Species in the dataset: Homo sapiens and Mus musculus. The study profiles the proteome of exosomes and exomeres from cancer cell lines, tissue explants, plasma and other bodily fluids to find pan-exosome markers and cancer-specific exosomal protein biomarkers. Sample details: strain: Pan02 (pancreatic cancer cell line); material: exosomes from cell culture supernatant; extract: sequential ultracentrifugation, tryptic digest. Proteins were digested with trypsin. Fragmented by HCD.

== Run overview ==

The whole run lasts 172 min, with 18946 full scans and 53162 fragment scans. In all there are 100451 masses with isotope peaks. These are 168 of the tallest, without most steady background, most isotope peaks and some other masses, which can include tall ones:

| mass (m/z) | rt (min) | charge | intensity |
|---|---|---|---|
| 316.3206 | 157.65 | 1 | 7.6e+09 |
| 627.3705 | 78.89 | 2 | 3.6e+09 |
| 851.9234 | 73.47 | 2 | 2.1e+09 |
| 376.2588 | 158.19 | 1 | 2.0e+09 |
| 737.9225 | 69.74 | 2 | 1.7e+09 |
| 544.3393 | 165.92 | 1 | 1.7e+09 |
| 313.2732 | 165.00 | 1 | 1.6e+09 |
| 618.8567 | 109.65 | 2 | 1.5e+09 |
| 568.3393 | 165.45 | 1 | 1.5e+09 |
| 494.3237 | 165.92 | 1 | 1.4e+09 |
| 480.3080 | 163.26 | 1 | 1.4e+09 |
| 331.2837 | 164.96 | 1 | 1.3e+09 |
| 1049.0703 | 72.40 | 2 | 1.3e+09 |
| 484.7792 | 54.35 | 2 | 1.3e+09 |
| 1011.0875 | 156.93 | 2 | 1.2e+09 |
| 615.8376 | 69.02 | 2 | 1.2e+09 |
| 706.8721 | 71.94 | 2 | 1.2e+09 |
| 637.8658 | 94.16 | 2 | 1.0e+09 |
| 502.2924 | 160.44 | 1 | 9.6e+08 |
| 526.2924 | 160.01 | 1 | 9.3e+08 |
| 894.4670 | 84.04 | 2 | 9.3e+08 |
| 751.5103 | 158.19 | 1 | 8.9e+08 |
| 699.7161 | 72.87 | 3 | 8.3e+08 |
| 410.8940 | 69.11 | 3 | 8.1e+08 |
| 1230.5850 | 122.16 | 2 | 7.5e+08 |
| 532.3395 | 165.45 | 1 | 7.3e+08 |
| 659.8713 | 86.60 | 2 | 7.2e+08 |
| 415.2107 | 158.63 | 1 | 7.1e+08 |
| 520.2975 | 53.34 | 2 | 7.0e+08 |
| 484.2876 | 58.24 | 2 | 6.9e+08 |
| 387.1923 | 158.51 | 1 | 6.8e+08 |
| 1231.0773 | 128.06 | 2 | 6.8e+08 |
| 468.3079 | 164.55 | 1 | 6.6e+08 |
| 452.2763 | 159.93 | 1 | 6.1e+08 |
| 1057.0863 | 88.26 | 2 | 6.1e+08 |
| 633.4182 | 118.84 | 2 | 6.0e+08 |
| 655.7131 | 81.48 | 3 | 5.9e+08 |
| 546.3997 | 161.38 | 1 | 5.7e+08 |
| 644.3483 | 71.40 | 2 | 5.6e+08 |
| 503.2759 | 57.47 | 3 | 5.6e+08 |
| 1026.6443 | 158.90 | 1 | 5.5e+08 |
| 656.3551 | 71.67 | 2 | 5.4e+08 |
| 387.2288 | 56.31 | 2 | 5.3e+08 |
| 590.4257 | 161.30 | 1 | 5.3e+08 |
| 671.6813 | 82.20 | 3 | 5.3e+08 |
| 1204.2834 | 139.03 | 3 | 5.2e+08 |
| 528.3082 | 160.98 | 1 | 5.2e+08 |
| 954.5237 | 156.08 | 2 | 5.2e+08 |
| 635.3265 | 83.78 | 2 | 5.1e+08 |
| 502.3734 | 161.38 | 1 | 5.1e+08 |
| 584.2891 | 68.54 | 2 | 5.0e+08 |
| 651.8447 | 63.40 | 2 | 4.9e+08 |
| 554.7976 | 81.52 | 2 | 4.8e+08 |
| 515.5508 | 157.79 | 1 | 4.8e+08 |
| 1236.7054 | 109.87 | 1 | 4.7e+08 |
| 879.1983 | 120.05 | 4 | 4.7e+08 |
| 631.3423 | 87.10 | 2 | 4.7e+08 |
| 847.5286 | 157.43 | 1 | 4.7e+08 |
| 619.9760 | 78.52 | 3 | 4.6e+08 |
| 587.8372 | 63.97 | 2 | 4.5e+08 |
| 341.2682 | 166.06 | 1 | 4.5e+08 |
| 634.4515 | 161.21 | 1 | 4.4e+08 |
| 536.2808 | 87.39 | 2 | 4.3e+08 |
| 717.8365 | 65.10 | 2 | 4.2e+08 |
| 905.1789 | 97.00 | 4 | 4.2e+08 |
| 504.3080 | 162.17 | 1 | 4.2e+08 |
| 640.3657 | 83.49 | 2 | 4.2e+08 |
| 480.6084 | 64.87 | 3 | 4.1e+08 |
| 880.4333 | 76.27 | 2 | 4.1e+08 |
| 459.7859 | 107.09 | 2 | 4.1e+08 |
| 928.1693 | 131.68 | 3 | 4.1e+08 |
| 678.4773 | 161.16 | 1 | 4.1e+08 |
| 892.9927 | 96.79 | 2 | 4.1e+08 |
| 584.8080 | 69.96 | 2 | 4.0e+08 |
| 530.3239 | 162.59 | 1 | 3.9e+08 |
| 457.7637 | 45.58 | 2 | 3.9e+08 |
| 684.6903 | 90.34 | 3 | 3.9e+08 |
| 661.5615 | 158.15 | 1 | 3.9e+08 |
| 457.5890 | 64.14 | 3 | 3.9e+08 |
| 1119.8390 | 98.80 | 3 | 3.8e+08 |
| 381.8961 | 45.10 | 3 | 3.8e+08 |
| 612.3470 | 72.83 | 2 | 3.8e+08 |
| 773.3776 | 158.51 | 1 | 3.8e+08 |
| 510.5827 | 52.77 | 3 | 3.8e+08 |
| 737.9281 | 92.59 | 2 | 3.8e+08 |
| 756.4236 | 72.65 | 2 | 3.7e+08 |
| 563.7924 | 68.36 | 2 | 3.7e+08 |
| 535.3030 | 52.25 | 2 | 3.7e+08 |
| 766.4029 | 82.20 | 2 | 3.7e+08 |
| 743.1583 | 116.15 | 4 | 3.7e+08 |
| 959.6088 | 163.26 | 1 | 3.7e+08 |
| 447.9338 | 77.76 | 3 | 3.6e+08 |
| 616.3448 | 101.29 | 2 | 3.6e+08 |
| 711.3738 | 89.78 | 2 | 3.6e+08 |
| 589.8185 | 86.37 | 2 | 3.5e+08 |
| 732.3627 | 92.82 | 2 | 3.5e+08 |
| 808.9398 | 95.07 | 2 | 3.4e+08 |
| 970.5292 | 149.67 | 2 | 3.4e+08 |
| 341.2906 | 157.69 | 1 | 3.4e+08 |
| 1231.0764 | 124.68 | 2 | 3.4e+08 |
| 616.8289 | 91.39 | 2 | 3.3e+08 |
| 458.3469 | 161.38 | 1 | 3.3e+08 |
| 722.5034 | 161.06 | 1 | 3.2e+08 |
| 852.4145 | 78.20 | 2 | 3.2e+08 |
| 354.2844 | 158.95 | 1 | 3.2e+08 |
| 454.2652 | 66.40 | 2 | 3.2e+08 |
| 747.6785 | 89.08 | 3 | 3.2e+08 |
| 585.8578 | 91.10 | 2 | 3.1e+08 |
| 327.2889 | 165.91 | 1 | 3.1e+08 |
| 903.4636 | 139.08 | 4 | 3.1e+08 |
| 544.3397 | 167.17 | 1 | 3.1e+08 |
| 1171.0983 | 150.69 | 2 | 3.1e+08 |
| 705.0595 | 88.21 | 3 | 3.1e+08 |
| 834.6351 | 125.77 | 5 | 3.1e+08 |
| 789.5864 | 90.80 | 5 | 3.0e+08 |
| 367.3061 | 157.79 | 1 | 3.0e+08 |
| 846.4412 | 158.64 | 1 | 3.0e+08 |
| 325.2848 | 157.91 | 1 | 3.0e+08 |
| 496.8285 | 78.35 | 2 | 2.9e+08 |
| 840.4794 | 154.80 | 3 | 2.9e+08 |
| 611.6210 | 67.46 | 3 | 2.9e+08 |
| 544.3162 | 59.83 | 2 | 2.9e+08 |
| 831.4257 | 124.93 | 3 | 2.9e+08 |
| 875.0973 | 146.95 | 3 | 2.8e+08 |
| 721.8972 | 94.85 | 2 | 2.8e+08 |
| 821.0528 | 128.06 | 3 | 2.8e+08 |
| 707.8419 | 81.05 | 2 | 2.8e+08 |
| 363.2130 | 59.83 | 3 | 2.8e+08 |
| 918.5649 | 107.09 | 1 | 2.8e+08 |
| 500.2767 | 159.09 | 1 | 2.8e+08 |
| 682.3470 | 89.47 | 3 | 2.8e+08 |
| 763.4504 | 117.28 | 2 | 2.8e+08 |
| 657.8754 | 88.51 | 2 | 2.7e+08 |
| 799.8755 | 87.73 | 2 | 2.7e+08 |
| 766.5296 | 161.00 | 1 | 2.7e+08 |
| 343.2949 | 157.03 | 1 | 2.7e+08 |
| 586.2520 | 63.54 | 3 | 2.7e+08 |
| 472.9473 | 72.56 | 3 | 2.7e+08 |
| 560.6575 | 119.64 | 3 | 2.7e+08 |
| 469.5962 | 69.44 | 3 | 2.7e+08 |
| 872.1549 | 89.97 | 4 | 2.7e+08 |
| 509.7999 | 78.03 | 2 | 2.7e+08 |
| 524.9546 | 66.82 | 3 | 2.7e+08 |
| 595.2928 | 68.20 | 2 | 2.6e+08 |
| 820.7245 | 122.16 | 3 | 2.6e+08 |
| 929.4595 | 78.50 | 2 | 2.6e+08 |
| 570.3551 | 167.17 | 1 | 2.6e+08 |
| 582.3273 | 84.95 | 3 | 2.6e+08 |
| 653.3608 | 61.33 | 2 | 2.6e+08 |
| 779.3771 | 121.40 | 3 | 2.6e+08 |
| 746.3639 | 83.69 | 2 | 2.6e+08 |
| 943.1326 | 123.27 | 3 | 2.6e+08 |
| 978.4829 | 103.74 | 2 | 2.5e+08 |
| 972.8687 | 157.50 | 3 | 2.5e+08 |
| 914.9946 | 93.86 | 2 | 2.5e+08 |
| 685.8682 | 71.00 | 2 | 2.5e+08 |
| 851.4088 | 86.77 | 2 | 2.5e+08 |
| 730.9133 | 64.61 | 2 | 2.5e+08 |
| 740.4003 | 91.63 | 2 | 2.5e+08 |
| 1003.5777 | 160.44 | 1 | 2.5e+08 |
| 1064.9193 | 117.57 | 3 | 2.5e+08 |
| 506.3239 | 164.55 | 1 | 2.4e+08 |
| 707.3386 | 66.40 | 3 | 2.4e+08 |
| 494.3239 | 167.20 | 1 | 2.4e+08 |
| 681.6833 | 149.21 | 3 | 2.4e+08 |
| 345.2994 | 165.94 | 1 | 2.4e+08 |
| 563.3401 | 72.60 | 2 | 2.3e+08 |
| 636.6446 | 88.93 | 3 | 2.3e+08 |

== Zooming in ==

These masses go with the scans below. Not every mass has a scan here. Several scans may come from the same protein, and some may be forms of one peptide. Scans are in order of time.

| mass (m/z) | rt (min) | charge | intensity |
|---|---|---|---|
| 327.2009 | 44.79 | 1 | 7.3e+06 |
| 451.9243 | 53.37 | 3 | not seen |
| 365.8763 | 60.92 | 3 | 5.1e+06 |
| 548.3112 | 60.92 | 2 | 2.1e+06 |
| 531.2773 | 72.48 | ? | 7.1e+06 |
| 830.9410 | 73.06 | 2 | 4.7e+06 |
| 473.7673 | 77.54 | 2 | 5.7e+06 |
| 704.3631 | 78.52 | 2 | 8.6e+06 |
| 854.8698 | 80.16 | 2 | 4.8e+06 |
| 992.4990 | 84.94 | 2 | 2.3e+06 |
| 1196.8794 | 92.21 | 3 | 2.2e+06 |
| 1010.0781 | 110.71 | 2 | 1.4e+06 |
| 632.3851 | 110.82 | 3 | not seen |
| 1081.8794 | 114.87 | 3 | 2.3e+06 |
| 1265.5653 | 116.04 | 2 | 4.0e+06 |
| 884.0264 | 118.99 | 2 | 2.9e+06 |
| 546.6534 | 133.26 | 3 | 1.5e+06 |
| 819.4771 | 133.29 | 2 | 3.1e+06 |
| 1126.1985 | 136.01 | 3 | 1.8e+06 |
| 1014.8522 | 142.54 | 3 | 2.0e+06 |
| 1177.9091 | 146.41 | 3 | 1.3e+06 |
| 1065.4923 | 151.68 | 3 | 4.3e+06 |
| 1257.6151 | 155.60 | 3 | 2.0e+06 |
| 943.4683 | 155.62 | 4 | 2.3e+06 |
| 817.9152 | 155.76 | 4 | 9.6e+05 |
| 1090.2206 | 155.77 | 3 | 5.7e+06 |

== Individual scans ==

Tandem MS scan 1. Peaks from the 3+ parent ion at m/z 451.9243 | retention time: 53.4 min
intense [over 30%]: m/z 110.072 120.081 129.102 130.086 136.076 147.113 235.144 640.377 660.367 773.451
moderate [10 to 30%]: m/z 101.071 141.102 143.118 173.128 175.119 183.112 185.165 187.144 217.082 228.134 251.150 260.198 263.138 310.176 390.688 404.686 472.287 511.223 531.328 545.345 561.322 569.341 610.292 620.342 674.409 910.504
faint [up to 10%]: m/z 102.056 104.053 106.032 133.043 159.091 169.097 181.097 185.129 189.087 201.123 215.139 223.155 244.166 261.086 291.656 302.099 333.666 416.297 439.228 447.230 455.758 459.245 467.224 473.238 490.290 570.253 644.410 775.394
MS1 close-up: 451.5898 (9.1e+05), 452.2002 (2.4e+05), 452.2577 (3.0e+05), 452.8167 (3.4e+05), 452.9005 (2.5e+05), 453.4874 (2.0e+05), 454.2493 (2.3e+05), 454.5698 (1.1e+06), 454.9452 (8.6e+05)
Peptide call: LSELHLEVREK picked at isotope +1 (confidence 0.99)
Protein: Protein kinase C and casein kinase II substrate protein 3 (Pacsin3, Q99JB8)
Peaks accounted for:
  102.056 imm. E
  110.072 imm. H
  129.102 y(1)-H2O
  130.086 y(1)-NH3
  147.113 y(1)
  173.128 a(2)
  183.112 b(2)-H2O
  201.123 b(2)
  455.758 y(7)++
  467.224 SELH internal
  531.328 y(4)
  620.342 y(10)++
  660.367 y(5)
  773.451 y(6)
  910.504 y(7)

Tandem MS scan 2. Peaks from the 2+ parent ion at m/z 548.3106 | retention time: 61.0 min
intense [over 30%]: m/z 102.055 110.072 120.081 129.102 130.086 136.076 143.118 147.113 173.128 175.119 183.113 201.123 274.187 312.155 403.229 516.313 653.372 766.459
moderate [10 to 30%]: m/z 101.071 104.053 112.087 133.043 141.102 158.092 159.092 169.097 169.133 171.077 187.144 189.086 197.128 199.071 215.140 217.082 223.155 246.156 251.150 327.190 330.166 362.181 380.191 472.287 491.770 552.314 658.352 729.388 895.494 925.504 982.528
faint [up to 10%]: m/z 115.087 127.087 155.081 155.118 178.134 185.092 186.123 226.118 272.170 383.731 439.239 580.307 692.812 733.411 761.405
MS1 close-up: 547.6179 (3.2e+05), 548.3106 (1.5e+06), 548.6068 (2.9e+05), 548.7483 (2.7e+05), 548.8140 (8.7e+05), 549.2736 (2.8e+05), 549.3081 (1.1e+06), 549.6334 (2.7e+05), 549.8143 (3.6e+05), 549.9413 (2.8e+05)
Peptide call: LSELHLEVR (confidence 0.99)
Protein: Protein kinase C and casein kinase II substrate protein 3 (Pacsin3, Q99JB8)
Peaks accounted for:
  102.055 imm. E
  110.072 imm. H
  112.087 imm. R-NH3
  158.092 y(1)-NH3
  173.128 a(2)
  175.119 y(1)
  183.113 b(2)-H2O
  189.086 SE-CO internal
  199.071 SE-H2O internal
  201.123 b(2)
  217.082 SE internal
  223.155 LH-CO internal
  251.150 LH internal
  274.187 y(2)
  312.155 b(3)-H2O
  327.190 y(5)++
  330.166 b(3)
  362.181 ELH-H2O internal
  380.191 ELH internal
  383.731 y(6)++
  403.229 y(3)
  491.770 y(8)++
  516.313 y(4)
  552.314 a(5)
  580.307 b(5)
  653.372 y(5)
  766.459 y(6)
  895.494 y(7)
  982.528 y(8)

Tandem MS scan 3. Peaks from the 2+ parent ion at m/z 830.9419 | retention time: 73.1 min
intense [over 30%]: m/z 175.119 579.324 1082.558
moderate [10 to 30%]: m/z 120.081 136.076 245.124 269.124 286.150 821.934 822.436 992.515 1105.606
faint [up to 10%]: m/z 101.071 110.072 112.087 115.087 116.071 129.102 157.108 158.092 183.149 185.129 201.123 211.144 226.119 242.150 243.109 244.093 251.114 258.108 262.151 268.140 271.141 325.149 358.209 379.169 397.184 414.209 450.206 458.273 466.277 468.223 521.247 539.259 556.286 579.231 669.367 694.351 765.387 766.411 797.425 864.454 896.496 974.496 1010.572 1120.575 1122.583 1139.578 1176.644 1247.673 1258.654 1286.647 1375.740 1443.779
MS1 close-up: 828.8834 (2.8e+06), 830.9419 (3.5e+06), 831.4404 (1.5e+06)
Peptide call: ERQAALQVADGFISR (confidence 0.99)
Protein: Macrophage-capping protein (Capg, P24452)
Peaks accounted for:
  101.071 imm. Q
  112.087 imm. R-NH3
  120.081 imm. F
  157.108 y(1)-H2O
  158.092 y(1)-NH3
  175.119 y(1)
  185.129 AL internal
  201.123 IS internal
  242.150 LQ internal
  244.093 ADG internal
  245.124 y(2)-NH3
  262.151 y(2)
  268.140 b(2)-H2O
  269.124 b(2)-NH3
  271.141 QAA internal
  286.150 b(2)
  358.209 y(3)-NH3
  397.184 b(3)-NH3
  414.209 b(3)
  468.223 b(4)-NH3
  539.259 b(5)-NH3
  556.286 b(5)
  579.324 y(5)
  669.367 b(6)
  694.351 y(6)
  765.387 y(7)
  797.425 b(7)
  821.934 p-H2O++
  822.436 p-NH3++
  864.454 y(8)
  896.496 b(8)
  974.496 y(9)-H2O
  992.515 y(9)
  1082.558 b(10)
  1105.606 y(10)
  1139.578 b(11)
  1176.644 y(11)
  1247.673 y(12)
  1258.654 a(12)
  1286.647 b(12)
  1375.740 y(13)

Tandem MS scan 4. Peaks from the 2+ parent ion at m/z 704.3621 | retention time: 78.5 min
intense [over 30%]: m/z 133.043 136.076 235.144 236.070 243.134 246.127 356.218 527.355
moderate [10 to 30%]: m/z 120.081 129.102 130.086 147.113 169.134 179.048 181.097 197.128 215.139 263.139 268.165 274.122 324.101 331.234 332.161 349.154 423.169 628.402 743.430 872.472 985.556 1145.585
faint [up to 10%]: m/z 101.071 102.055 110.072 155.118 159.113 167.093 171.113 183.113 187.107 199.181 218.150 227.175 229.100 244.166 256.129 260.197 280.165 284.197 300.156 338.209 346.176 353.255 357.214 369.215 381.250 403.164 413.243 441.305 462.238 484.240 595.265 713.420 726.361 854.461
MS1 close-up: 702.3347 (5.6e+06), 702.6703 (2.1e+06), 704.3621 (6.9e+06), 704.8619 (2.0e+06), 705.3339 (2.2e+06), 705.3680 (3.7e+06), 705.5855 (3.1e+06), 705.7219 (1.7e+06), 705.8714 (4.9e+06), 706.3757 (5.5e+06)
Peptide call: VYC[+57.0215]LEDTPVALK (confidence 0.99)
Protein: Netrin receptor UNC5B (Unc5b, Q8K1S3)
Peaks accounted for:
  102.055 imm. E
  129.102 y(1)-H2O
  130.086 y(1)-NH3
  133.043 imm. C(cam)
  136.076 imm. Y
  147.113 y(1)
  235.144 a(2)
  260.197 y(2)
  263.139 b(2)
  268.165 PVA internal
  284.197 VAL internal
  331.234 y(3)
  369.215 TPVA internal
  381.250 PVAL internal
  403.164 C[+57.0215]LE internal
  423.169 b(3)
  527.355 y(5)
  628.402 y(6)
  743.430 y(7)
  854.461 y(8)-H2O
  872.472 y(8)
  985.556 y(9)
  1145.585 y(10)

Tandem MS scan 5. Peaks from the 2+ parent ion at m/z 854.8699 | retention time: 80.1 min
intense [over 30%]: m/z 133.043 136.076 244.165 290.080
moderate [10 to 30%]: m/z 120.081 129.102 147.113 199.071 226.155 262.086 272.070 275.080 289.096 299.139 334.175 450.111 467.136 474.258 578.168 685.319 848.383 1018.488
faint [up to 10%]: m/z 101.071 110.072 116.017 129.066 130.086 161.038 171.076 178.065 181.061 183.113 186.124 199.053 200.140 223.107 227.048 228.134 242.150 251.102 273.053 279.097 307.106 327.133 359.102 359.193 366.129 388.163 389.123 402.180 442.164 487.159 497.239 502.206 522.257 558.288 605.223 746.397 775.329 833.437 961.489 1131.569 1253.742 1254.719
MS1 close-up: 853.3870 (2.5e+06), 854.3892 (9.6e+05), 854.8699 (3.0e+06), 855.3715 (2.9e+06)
Peptide call: C[+57.0215]EC[+57.0215]QIGLYYYDPK (confidence 0.99)
Protein: Tumor necrosis factor receptor superfamily member 23 (Tnfrsf23, Q9ER63)
Peaks accounted for:
  101.071 imm. Q
  129.102 y(1)-H2O
  130.086 y(1)-NH3
  133.043 a(1)
  136.076 imm. Y
  147.113 y(1)
  226.155 y(2)-H2O
  242.150 QI internal
  244.165 y(2)
  251.102 YD-CO internal
  262.086 a(2)
  272.070 b(2)-H2O
  279.097 YD internal
  289.096 C[+57.0215]Q internal
  290.080 b(2)
  299.139 YY-CO internal
  327.133 YY internal
  334.175 GLY internal
  359.193 y(3)
  402.180 C[+57.0215]QI internal
  442.164 YYD internal
  450.111 b(3)
  497.239 GLYY internal
  522.257 y(4)
  578.168 b(4)
  605.223 YYYD internal
  685.319 y(5)
  848.383 y(6)
  1018.488 y(8)
  1131.569 y(9)

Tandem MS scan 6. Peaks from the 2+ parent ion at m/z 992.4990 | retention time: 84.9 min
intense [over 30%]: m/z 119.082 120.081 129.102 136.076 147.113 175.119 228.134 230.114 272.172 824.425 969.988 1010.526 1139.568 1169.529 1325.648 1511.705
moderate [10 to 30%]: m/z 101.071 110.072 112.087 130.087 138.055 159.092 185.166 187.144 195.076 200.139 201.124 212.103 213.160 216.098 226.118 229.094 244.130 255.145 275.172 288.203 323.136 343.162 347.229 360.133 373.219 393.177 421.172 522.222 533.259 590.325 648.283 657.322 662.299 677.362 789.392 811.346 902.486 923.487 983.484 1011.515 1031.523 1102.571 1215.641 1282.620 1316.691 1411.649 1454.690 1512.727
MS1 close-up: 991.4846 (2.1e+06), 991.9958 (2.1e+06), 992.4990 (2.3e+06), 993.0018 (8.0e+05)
Peptide call: TQYEQTLAELNRYTPR picked at isotope +1 (confidence 0.90)
Protein: Protein kinase C and casein kinase II substrate protein 3 (Pacsin3, Q99JB8)
Peaks accounted for:
  101.071 imm. Q
  112.087 imm. R-NH3
  136.076 imm. Y
  175.119 y(1)
  212.103 b(2)-H2O
  230.114 b(2)
  255.145 y(2)-NH3
  272.172 y(2)
  373.219 y(3)
  393.177 b(3)
  421.172 QYE internal
  522.222 b(4)
  902.486 y(7)-NH3
  983.484 p-NH3++
  1031.523 y(8)-NH3
  1102.571 y(9)-NH3
  1215.641 y(10)-NH3
  1316.691 y(11)-NH3

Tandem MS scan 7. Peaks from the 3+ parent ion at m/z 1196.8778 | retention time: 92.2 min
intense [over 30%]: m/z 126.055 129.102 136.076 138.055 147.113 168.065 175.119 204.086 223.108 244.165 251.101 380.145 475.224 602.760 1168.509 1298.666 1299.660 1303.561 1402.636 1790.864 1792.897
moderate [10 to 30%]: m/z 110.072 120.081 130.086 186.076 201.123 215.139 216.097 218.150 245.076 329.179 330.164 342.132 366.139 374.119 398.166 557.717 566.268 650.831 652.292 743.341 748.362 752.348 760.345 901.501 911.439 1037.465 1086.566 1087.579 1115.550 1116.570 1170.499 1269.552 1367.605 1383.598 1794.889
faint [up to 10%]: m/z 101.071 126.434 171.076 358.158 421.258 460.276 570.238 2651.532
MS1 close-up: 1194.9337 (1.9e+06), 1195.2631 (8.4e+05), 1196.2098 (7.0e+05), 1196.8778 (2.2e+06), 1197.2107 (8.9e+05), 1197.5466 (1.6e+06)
Peptide call: TQAHQGHWEEVVTLDEETLNTPC[+57.0215]YC[+57.0215]QLEAK picked at isotope +2 (confidence 0.90)
Protein: Netrin receptor UNC5B (Unc5b, Q8K1S3)
Peaks accounted for:
  101.071 imm. Q
  110.072 imm. H
  129.102 y(1)-H2O
  130.086 y(1)-NH3
  136.076 imm. Y
  147.113 y(1)
  201.123 y(2)-NH3
  218.150 y(2)
  329.179 y(3)-H2O
  330.164 y(3)-NH3
  358.158 EEV internal
  374.119 DEE internal
  460.276 y(4)
  566.268 b(5)
  602.760 b(10)++
  652.292 b(11)++
  743.341 b(13)-H2O++
  748.362 y(6)
  752.348 b(13)++
  760.345 b(7)
  911.439 y(7)
  1037.465 b(18)-NH3++
  1168.509 y(9)
  1269.552 y(10)
  1303.561 b(11)
  1383.598 y(11)
  1402.636 b(12)

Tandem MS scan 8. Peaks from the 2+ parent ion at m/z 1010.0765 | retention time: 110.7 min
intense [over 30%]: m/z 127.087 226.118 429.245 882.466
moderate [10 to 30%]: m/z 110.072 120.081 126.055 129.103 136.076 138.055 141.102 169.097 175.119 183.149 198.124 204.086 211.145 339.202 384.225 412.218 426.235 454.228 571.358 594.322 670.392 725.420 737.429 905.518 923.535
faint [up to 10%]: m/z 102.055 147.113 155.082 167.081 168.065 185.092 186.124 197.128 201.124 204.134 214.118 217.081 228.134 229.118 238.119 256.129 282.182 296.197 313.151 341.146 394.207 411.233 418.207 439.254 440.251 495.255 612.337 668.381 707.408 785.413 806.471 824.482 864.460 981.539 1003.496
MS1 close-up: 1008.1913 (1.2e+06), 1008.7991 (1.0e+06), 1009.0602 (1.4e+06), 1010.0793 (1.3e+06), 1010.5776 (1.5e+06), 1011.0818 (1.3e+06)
Peptide call: LSLPGTGVSLLVPN[+0.9840]GAIPQGK (confidence 0.90)
Protein: Netrin receptor UNC5B (Unc5b, Q8K1S3)
Peaks accounted for:
  129.103 y(1)-H2O
  147.113 y(1)
  186.124 y(2)-H2O
  201.124 b(2)
  204.134 y(2)
  238.119 PGT-H2O internal
  256.129 PGT internal
  282.182 AIP internal
  296.197 b(3)-H2O
  313.151 PGTG internal
  339.202 IPQ internal
  341.146 PN[+0.9840]GA internal
  411.233 y(4)-H2O
  412.218 y(4)-NH3
  429.245 y(4)
  454.228 PN[+0.9840]GAI internal
  670.392 y(7)
  707.408 b(8)-H2O
  725.420 b(8)
  785.413 y(8)
  882.466 y(9)
  981.539 y(10)

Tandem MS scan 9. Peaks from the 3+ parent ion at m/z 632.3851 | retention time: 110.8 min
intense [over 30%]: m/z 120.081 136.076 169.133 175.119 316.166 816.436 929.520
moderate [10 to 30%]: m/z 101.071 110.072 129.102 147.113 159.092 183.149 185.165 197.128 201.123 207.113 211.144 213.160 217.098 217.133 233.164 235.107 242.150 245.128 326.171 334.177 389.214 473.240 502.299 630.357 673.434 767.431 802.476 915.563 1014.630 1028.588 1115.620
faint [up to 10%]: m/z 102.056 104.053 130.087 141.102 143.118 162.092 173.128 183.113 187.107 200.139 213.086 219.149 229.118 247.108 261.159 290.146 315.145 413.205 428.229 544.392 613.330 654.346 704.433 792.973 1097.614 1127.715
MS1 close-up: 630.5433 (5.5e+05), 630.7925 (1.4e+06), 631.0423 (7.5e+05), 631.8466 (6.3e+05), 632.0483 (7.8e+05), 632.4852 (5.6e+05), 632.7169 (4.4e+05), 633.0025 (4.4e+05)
Peptide call: LPVESIQIVLEELRKK picked at isotope +1 (confidence 0.90)
Protein: Vacuolar protein-sorting-associated protein 25 (Vps25, Q9CQ80)
Peaks accounted for:
  101.071 imm. Q
  102.056 imm. E
  129.102 y(1)-H2O
  130.087 y(1)-NH3
  147.113 y(1)
  183.149 a(2)
  211.144 b(2)
  544.392 y(4)
  673.434 y(5)
  767.431 b(7)
  792.973 y(13)++
  802.476 y(6)
  915.563 y(7)
  1014.630 y(8)
  1127.715 y(9)

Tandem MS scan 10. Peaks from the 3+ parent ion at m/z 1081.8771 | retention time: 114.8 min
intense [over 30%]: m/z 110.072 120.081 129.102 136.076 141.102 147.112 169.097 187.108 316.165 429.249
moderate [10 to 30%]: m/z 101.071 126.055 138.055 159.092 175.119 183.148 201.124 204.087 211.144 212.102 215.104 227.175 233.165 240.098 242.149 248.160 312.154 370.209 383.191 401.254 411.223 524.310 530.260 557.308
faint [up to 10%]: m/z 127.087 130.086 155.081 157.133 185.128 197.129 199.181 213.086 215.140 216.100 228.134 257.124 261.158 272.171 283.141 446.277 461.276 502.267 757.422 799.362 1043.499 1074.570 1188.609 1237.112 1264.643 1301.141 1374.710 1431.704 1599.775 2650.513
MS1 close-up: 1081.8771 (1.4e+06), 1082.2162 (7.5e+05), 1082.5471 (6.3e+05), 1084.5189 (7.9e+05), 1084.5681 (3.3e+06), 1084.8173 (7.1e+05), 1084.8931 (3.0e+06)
Peptide call: DVPAFLQQ[+0.9840]SQSSGPGQAAVWHRLEELYTK (confidence 0.25); else DVPAFLQQSQSSGPGQ[+0.9840]AAVWHRLEELYTK (confidence 0.25); else DVPAFLQQSQ[+0.9840]SSGPGQAAVWHRLEELYTK (confidence 0.20); else DVPAFLQQSQSSGPGQAAVWHRLEELYTK picked at isotope +1 (confidence 0.15); else anything else (confidence 0.15)
The 1 Da shift has two readings: isotope or deamidation.
Protein: 26S proteasome non-ATPase regulatory subunit 13 (Psmd13, Q9WVJ2)
Peaks accounted for (top candidate):
  101.071 imm. Q
  110.072 imm. H
  120.081 imm. F
  129.102 y(1)-H2O
  130.086 y(1)-NH3
  136.076 imm. Y
  147.112 y(1)
  159.092 imm. W
  187.108 a(2)
  212.102 GPG internal
  215.104 b(2)
  242.149 AAV internal
  248.160 y(2)
  257.124 GQA internal
  283.141 PGQ internal
  312.154 b(3)
  316.165 PAF internal
  370.209 QAAV internal
  383.191 b(4)
  411.223 y(3)
  429.249 PAFL internal
  502.267 a(5)
  524.310 y(4)
  530.260 b(5)
  557.308 PAFLQ internal
  1237.112 y(22)++
  1301.141 y(23)++
  1374.710 y(10)

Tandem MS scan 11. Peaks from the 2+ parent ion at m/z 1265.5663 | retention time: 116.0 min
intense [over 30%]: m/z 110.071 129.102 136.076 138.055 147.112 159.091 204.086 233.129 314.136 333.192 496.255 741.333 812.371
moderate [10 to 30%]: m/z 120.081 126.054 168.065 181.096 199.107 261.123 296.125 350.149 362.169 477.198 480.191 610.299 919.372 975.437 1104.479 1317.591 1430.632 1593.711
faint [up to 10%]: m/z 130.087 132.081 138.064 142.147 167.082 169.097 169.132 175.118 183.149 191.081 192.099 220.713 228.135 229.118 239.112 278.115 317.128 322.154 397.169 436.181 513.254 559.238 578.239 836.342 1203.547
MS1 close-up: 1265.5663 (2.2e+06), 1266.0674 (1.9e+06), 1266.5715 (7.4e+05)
Peptide call: YPTDTGSNAYLNVDYVM[+15.9949]NYWK (confidence 0.99)
Protein: Acidic mammalian chitinase (CHIA, Q9BZP6, Homo sapiens)
Peaks accounted for:
  129.102 y(1)-H2O
  130.087 y(1)-NH3
  136.076 imm. Y
  147.112 y(1)
  159.091 imm. W
  181.096 PT-H2O internal
  199.107 PT internal
  228.135 LN internal
  233.129 a(2)
  261.123 b(2)
  278.115 NY internal
  296.125 PTD-H2O internal
  314.136 PTD internal
  322.154 YW-CO internal
  333.192 y(2)
  350.149 YW internal
  362.169 b(3)
  436.181 SNAY internal
  477.198 b(4)
  496.255 y(3)
  559.238 PTDTGS internal
  578.239 b(5)
  610.299 y(4)
  812.371 y(12)++
  836.342 b(8)

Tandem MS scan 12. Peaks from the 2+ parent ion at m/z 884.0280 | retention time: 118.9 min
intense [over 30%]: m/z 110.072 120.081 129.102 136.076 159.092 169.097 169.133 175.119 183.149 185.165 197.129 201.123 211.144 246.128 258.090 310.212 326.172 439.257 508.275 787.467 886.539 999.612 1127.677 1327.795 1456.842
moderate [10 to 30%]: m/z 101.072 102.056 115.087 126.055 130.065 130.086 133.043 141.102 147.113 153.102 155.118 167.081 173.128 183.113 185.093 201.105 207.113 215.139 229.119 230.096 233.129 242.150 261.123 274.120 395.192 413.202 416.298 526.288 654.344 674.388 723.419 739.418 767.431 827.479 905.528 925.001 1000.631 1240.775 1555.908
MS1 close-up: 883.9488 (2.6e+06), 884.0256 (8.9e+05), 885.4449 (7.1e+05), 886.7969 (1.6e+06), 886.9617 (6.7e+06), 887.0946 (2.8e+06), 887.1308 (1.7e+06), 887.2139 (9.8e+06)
Peptide call: LPVESIQIVLEELRK picked at isotope +1 (confidence 0.99)
Protein: Vacuolar protein-sorting-associated protein 25 (Vps25, Q9CQ80)
Peaks accounted for:
  101.072 imm. Q
  102.056 imm. E
  129.102 y(1)-H2O
  130.086 y(1)-NH3
  147.113 y(1)
  183.149 a(2)
  211.144 b(2)
  310.212 b(3)
  326.172 PVE internal
  413.202 PVES internal
  416.298 y(3)
  439.257 b(4)
  508.275 b(5)-H2O
  526.288 b(5)
  654.344 PVESIQ internal
  674.388 y(5)
  767.431 b(7)
  787.467 y(6)
  886.539 y(7)
  999.612 y(8)
  1127.677 y(9)
  1240.775 y(10)
  1327.795 y(11)
  1456.842 y(12)
  1555.908 y(13)

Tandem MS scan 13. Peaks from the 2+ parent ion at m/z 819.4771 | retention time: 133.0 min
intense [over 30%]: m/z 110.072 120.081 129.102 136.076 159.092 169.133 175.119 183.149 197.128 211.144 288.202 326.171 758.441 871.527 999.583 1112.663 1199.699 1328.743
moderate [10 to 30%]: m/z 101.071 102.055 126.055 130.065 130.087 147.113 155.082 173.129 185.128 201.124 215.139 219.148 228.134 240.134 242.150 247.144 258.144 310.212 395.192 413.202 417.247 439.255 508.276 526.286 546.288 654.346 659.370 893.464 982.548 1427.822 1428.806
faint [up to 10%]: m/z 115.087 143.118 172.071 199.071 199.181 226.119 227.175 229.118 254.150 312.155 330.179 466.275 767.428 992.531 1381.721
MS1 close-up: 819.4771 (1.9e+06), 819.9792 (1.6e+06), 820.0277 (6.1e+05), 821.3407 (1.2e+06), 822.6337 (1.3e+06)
Peptide call: LPVESIQIVLEELR (confidence 0.99)
Protein: Vacuolar protein-sorting-associated protein 25 (Vps25, Q9CQ80)
Peaks accounted for:
  101.071 imm. Q
  102.055 imm. E
  169.133 PV-CO internal
  173.129 SI-CO internal
  175.119 y(1)
  183.149 a(2)
  197.128 PV internal
  201.124 SI internal
  211.144 b(2)
  229.118 VE internal
  242.150 IQ internal
  288.202 y(2)
  310.212 b(3)
  326.171 PVE internal
  413.202 PVES internal
  417.247 y(3)
  439.255 b(4)
  508.276 b(5)-H2O
  526.286 b(5)
  546.288 y(4)
  654.346 PVESIQ internal
  659.370 y(5)
  758.441 y(6)
  767.428 b(7)
  871.527 y(7)
  982.548 y(8)-NH3
  999.583 y(8)
  1112.663 y(9)
  1199.699 y(10)
  1328.743 y(11)
  1427.822 y(12)

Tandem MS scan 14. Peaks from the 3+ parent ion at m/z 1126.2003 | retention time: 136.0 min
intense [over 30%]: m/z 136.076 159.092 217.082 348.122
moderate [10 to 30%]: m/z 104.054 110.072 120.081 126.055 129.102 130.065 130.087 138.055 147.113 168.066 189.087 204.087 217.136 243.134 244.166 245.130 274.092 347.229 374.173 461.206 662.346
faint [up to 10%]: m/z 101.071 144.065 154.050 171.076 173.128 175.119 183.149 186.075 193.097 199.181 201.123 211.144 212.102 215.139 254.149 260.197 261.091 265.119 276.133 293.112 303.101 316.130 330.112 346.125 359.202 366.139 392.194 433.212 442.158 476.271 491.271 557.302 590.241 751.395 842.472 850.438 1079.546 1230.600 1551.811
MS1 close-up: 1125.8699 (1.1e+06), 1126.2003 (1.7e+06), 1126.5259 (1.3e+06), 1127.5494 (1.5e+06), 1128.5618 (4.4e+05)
Peptide call: SEMIEYYDVSGC[+57.0215]YILRPWSYSIWESIK picked at isotope +2 (confidence 0.90)
Protein: Bifunctional glutamate/proline--tRNA ligase (Eprs1, Q8CGC7)
Peaks accounted for:
  104.054 imm. M
  129.102 y(1)-H2O
  130.087 y(1)-NH3
  136.076 imm. Y
  147.113 y(1)
  159.092 imm. W
  173.128 SI-CO internal
  189.087 a(2)
  201.123 SI internal
  215.139 IE-CO internal
  217.082 b(2)
  217.136 MI-CO internal
  243.134 IE internal
  245.130 MI internal
  260.197 y(2)
  261.091 EM internal
  265.119 EY-CO internal
  293.112 EY internal
  316.130 WE internal
  330.112 b(3)-H2O
  347.229 y(3)
  348.122 b(3)
  374.173 EMI internal
  433.212 a(4)
  442.158 YYD internal
  461.206 b(4)
  476.271 y(4)
  662.346 y(5)
  1079.546 y(17)++

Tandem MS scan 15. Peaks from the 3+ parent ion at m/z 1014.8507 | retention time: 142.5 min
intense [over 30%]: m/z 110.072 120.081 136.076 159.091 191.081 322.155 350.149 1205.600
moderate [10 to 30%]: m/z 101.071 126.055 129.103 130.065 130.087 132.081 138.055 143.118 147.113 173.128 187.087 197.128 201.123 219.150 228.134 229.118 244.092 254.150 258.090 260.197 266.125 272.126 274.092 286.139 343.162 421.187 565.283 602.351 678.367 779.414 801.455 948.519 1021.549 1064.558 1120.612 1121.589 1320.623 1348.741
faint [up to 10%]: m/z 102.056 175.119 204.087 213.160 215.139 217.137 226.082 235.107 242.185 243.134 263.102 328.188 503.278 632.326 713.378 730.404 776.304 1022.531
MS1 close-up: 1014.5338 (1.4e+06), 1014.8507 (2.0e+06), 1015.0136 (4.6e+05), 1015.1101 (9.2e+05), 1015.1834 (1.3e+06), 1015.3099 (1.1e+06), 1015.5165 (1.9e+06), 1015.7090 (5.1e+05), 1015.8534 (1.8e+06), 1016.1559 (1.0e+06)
Peptide call: LWHQLTLEVLDFVQDPC[+57.0215]FAQGDGLIK (confidence 0.99)
Protein: 26S proteasome non-ATPase regulatory subunit 13 (Psmd13, Q9WVJ2)
Peaks accounted for:
  101.071 imm. Q
  102.056 imm. E
  110.072 imm. H
  120.081 imm. F
  129.103 y(1)-H2O
  130.087 y(1)-NH3
  147.113 y(1)
  159.091 imm. W
  242.185 y(2)-H2O
  260.197 y(2)
  286.139 DGL internal
  328.188 VLD internal
  343.162 VQD internal
  565.283 b(4)
  602.351 y(6)
  678.367 b(5)
  713.378 y(7)-NH3
  730.404 y(7)
  779.414 b(6)
  801.455 y(8)
  948.519 y(9)
  1021.549 b(8)
  1120.612 b(9)
  1205.600 y(11)
  1320.623 y(12)
  1348.741 b(11)

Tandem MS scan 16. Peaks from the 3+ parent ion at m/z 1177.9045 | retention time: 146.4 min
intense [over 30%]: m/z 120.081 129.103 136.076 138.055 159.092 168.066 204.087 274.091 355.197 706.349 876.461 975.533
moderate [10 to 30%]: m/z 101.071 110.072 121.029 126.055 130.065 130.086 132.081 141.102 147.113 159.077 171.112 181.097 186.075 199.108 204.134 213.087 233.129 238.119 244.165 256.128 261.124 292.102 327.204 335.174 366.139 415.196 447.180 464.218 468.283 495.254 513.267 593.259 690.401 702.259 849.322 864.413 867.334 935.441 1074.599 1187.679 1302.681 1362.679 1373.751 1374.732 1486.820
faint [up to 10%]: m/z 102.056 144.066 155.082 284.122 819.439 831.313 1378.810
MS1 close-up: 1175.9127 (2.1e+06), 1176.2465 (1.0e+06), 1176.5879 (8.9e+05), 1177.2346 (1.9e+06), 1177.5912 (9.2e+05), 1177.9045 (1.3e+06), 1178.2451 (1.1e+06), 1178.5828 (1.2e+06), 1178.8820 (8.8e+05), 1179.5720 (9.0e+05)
Peptide call: ASPTGVILDLWEARQQDDGDLNSLASALEEMGK picked at isotope +2 (confidence 0.35); else ASPTGVILDLWEARQQDDGDLN[+0.9840]SLASALEEMGK picked at isotope +1 (confidence 0.30); else ASPTGVILDLWEARQQ[+0.9840]DDGDLNSLASALEEMGK picked at isotope +1 (confidence 0.20); else ASPTGVILDLWEARQ[+0.9840]QDDGDLNSLASALEEMGK picked at isotope +1 (confidence 0.05)
The 1 Da shift has two readings: isotope or deamidation.
Protein: Netrin receptor UNC5B (Unc5b, Q8K1S3)
Peaks accounted for (top candidate):
  101.071 imm. Q
  102.056 imm. E
  129.103 y(1)-H2O
  130.086 y(1)-NH3
  147.113 y(1)
  159.077 b(2)
  159.092 imm. W
  204.134 y(2)
  238.119 b(3)-H2O
  256.128 b(3)
  335.174 y(3)
  355.197 PTGV internal
  415.196 DLW internal
  464.218 y(4)
  468.283 PTGVI internal
  495.254 b(6)-H2O
  513.267 b(6)
  593.259 y(5)
  706.349 y(6)
  819.439 b(15)++
  864.413 y(8)
  935.441 y(9)

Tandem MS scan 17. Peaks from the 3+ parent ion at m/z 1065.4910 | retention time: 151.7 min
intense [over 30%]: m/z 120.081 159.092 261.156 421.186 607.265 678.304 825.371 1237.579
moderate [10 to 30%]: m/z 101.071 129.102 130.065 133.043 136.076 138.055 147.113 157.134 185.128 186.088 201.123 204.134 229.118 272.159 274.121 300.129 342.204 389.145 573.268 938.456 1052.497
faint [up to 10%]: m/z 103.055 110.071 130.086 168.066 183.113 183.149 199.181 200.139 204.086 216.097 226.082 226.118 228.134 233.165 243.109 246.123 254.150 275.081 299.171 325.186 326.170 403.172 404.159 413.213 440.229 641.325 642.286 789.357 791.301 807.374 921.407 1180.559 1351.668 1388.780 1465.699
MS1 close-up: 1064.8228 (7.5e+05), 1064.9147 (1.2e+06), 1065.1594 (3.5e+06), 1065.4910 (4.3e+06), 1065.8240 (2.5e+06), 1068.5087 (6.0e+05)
Peptide call: ALSWDSFNTGDC[+57.0215]FILDLGQNIFAWC[+57.0215]GGK picked at isotope +2 (confidence 0.99)
Protein: a variant or close relative of Macrophage-capping protein (Capg, P24452)
Peaks accounted for:
  101.071 imm. Q
  120.081 imm. F
  129.102 y(1)-H2O
  130.086 y(1)-NH3
  133.043 imm. C(cam)
  147.113 y(1)
  157.134 a(2)
  159.092 imm. W
  183.113 LS-H2O internal
  185.128 b(2)
  186.088 GQ internal
  200.139 NI-CO internal
  201.123 LS internal
  204.134 y(2)
  216.097 NT internal
  228.134 NI internal
  229.118 LD internal
  243.109 QN internal
  246.123 SW-CO internal
  254.150 b(3)-H2O
  261.156 y(3)
  272.159 b(3)
  274.121 SW internal
  275.081 C[+57.0215]GG internal
  299.171 LGQ internal
  300.129 GQN internal
  342.204 ILD internal
  389.145 SWD internal
  404.159 y(4)-NH3
  413.213 LGQN internal
  421.186 y(4)
  440.229 b(4)-H2O
  573.268 b(5)
  607.265 y(5)
  642.286 b(6)-H2O
  678.304 y(6)
  789.357 b(7)-H2O
  807.374 b(7)
  825.371 y(7)
  921.407 b(8)
  938.456 y(8)
  1052.497 y(9)
  1180.559 y(10)
  1237.579 y(11)
  1465.699 y(13)

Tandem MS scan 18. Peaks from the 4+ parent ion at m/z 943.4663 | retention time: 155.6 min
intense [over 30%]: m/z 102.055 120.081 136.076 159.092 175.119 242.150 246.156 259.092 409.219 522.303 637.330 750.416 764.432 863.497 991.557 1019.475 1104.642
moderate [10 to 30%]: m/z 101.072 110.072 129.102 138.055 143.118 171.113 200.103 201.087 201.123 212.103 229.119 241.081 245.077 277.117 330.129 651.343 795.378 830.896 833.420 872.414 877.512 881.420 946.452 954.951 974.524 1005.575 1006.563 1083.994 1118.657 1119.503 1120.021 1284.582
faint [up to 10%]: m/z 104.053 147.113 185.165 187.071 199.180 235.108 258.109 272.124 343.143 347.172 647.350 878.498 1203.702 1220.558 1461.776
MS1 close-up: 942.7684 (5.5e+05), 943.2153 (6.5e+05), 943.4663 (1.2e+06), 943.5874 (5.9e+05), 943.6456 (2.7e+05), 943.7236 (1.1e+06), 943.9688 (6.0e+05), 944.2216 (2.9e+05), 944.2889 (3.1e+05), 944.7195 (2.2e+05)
Peptide call: TREFLWQEGHSAFATFEEAADEVLQILELYAR picked at isotope +1 (confidence 0.99)
Protein: Bifunctional glutamate/proline--tRNA ligase (Eprs1, Q8CGC7)
Peaks accounted for:
  101.072 imm. Q
  102.055 imm. E
  110.072 imm. H
  120.081 imm. F
  136.076 imm. Y
  159.092 imm. W
  175.119 y(1)
  187.071 EG internal
  201.087 EA internal
  201.123 EV-CO internal
  229.119 EV internal
  235.108 YA internal
  241.081 EE-H2O internal
  242.150 LQ internal
  245.077 DE internal
  246.156 y(2)
  258.109 QE internal
  259.092 EE internal
  272.124 EAA internal
  277.117 EF internal
  330.129 EEA internal
  409.219 y(3)
  522.303 y(4)
  647.350 b(5)
  651.343 y(5)
  764.432 y(6)
  795.378 b(13)++
  830.896 b(14)++
  872.414 b(15)-H2O++
  877.512 y(7)
  881.420 b(15)++
  954.951 b(16)++
  1005.575 y(8)
  1019.475 b(17)++
  1083.994 b(18)++
  1118.657 y(9)

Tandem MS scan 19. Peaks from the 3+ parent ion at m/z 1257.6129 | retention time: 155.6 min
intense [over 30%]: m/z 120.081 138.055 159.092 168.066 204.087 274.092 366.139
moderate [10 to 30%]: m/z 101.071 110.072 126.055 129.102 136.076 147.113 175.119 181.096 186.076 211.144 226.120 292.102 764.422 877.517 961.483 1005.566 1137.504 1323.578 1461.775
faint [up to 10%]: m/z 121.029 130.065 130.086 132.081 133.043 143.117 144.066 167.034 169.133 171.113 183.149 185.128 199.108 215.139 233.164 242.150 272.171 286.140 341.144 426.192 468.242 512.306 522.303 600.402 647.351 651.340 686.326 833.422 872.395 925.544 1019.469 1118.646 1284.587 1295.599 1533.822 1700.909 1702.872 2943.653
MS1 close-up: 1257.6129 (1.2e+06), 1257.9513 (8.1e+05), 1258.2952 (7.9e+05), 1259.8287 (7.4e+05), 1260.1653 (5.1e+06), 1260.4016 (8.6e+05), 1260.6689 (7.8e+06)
Peptide call: TREFLWQEGHSAFATFEEAADEVLQILELYAR picked at isotope +1 (confidence 0.90)
Protein: Bifunctional glutamate/proline--tRNA ligase (Eprs1, Q8CGC7)
Peaks accounted for:
  101.071 imm. Q
  110.072 imm. H
  120.081 imm. F
  136.076 imm. Y
  159.092 imm. W
  175.119 y(1)
  522.303 y(4)
  647.351 b(5)
  651.340 y(5)
  686.326 b(11)++
  764.422 y(6)
  833.422 b(6)
  872.395 b(15)-H2O++
  877.517 y(7)
  961.483 b(7)
  1005.566 y(8)
  1019.469 b(17)++
  1118.646 y(9)
  1284.587 b(10)
  1461.775 y(12)

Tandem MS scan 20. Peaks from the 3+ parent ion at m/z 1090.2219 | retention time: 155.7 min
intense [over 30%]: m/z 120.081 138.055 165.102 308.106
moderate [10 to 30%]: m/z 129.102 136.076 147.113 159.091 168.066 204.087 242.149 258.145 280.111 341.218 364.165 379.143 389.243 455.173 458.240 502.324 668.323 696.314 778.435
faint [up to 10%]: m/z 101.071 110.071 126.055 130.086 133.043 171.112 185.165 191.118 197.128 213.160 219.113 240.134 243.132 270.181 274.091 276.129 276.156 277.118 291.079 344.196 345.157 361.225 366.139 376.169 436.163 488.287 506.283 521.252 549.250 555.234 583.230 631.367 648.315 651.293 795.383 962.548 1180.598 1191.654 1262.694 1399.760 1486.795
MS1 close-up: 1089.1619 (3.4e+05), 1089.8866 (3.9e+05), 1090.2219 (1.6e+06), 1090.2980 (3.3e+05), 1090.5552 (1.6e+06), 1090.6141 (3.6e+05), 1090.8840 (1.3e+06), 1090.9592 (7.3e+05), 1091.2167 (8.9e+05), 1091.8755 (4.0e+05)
Peptide call: FC[+57.0215]FAGLVIGQTEVDIMSHATQAIFEILEK picked at isotope +1 (confidence 0.99)
Protein: Bifunctional phosphoribosylaminoimidazole carboxylase/phosphoribosylaminoimidazole succinocarboxamide synthetase (Paics, Q9DCL9)
Peaks accounted for:
  101.071 imm. Q
  110.071 imm. H
  120.081 imm. F
  129.102 y(1)-H2O
  130.086 y(1)-NH3
  133.043 imm. C(cam)
  147.113 y(1)
  171.112 GL internal
  185.165 LV-CO internal
  191.118 FA-CO internal
  213.160 LV internal
  219.113 FA internal
  242.149 AGL internal
  243.132 EI internal
  258.145 y(2)-H2O
  270.181 GLV internal
  276.156 y(2)
  277.118 FE internal
  280.111 a(2)
  308.106 b(2)
  341.218 AGLV internal
  379.143 C[+57.0215]FA internal
  389.243 y(3)
  436.163 C[+57.0215]FAG internal
  455.173 b(3)
  502.324 y(4)
  555.234 a(5)
  583.230 b(5)
  631.367 y(5)
  668.323 a(6)
  696.314 b(6)
  778.435 y(6)
  795.383 b(7)
  962.548 y(8)
  1180.598 y(21)++
  1191.654 y(10)
  1262.694 y(11)
  1399.760 y(12)
  1486.795 y(13)

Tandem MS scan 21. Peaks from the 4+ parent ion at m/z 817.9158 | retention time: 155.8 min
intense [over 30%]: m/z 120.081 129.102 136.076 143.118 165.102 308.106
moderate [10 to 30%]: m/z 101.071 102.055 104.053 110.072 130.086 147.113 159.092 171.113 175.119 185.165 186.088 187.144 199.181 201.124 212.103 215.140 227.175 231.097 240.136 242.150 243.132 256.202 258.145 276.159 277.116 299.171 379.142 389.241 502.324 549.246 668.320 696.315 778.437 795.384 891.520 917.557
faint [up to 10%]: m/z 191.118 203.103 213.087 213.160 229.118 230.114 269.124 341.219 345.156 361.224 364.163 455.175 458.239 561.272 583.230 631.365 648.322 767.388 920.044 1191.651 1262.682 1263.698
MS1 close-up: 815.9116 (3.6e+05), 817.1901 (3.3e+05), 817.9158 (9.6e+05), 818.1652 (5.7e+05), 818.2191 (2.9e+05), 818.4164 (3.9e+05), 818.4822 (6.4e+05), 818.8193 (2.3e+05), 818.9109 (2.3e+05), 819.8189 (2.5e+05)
Peptide call: FC[+57.0215]FAGLVIGQTEVDIMSHATQAIFEILEK picked at isotope +1 (confidence 0.98)
Protein: Bifunctional phosphoribosylaminoimidazole carboxylase/phosphoribosylaminoimidazole succinocarboxamide synthetase (Paics, Q9DCL9)
Peaks accounted for:
  101.071 imm. Q
  102.055 imm. E
  104.053 imm. M
  110.072 imm. H
  120.081 imm. F
  129.102 y(1)-H2O
  130.086 y(1)-NH3
  147.113 y(1)
  242.150 AGL internal
  258.145 y(2)-H2O
  276.159 y(2)
  299.171 IGQ internal
  308.106 b(2)
  341.219 AGLV internal
  379.142 C[+57.0215]FA internal
  389.241 y(3)
  455.175 b(3)
  502.324 y(4)
  583.230 b(5)
  631.365 y(5)
  668.320 a(6)
  696.315 b(6)
  767.388 a(7)
  778.437 y(6)
  795.384 b(7)
  891.520 y(7)
  1191.651 y(10)
  1262.682 y(11)

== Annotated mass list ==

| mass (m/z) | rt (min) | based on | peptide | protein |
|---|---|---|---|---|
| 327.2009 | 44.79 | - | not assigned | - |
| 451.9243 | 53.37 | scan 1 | LSELHLEVREK picked at isotope +1 | Pacsin3 |
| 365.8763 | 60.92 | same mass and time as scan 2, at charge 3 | LSELHLEVR | Pacsin3 |
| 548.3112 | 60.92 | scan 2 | LSELHLEVR | Pacsin3 |
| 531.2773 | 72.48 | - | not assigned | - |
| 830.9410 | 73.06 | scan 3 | ERQAALQVADGFISR | Capg |
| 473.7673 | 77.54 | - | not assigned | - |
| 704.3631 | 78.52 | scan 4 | VYC[+57.0215]LEDTPVALK | Unc5b |
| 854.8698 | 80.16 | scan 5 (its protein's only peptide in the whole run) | C[+57.0215]EC[+57.0215]QIGLYYYDPK | Tnfrsf23 (rests on one peptide) |
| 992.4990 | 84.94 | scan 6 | TQYEQTLAELNRYTPR picked at isotope +1 | Pacsin3 |
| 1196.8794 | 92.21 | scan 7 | TQAHQGHWEEVVTLDEETLNTPC[+57.0215]YC[+57.0215]QLEAK picked at isotope +2 | Unc5b |
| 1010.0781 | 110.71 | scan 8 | LSLPGTGVSLLVPN[+0.9840]GAIPQGK | Unc5b |
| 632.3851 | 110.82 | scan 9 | LPVESIQIVLEELRKK picked at isotope +1 | Vps25 |
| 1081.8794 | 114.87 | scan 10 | DVPAFLQQ[+0.9840]SQSSGPGQAAVWHRLEELYTK (uncertain) | Psmd13 |
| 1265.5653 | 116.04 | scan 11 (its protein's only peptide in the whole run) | YPTDTGSNAYLNVDYVM[+15.9949]NYWK | CHIA (rests on one peptide) |
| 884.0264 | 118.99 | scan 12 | LPVESIQIVLEELRK picked at isotope +1 | Vps25 |
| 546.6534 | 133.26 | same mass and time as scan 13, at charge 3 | LPVESIQIVLEELR | Vps25 |
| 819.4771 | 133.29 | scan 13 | LPVESIQIVLEELR | Vps25 |
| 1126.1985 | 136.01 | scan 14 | SEMIEYYDVSGC[+57.0215]YILRPWSYSIWESIK picked at isotope +2 | Eprs1 |
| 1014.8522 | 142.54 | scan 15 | LWHQLTLEVLDFVQDPC[+57.0215]FAQGDGLIK | Psmd13 |
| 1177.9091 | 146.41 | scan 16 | ASPTGVILDLWEARQQDDGDLNSLASALEEMGK picked at isotope +2 (uncertain) | Unc5b |
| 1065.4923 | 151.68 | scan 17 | ALSWDSFNTGDC[+57.0215]FILDLGQNIFAWC[+57.0215]GGK picked at isotope +2 | a variant or close relative of Capg |
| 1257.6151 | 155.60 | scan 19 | TREFLWQEGHSAFATFEEAADEVLQILELYAR picked at isotope +1 | Eprs1 |
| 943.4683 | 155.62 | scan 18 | TREFLWQEGHSAFATFEEAADEVLQILELYAR picked at isotope +1 | Eprs1 |
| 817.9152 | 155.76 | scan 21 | FC[+57.0215]FAGLVIGQTEVDIMSHATQAIFEILEK picked at isotope +1 | Paics |
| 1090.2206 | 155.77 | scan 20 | FC[+57.0215]FAGLVIGQTEVDIMSHATQAIFEILEK picked at isotope +1 | Paics |

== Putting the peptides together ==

- Scans 1, 2 and 6: 3 peptides of Protein kinase C and casein kinase II substrate protein 3 (Pacsin3, Q99JB8). These scans cover residues 91-101 and 204-219 of its 424 residues.
- Scans 3 and 17: 2 peptides of Macrophage-capping protein (Capg, P24452) or of its close relatives.
- Scans 4, 7, 8 and 16: 4 peptides of Netrin receptor UNC5B (Unc5b, Q8K1S3). These scans cover residues 556-576, 639-668, 714-725 and 900-932 of its 945 residues.
- Scans 9, 12 and 13: 3 peptides of Vacuolar protein-sorting-associated protein 25 (Vps25, Q9CQ80). These scans cover residues 69-84 of its 176 residues.
- Scans 10 and 15: 2 peptides of 26S proteasome non-ATPase regulatory subunit 13 (Psmd13, Q9WVJ2). These scans cover residues 3-31 and 33-58 of its 376 residues.
- Scans 14, 18 and 19: 2 peptides of Bifunctional glutamate/proline--tRNA ligase (Eprs1, Q8CGC7). These scans cover residues 1035-1061 and 1164-1195 of its 1512 residues.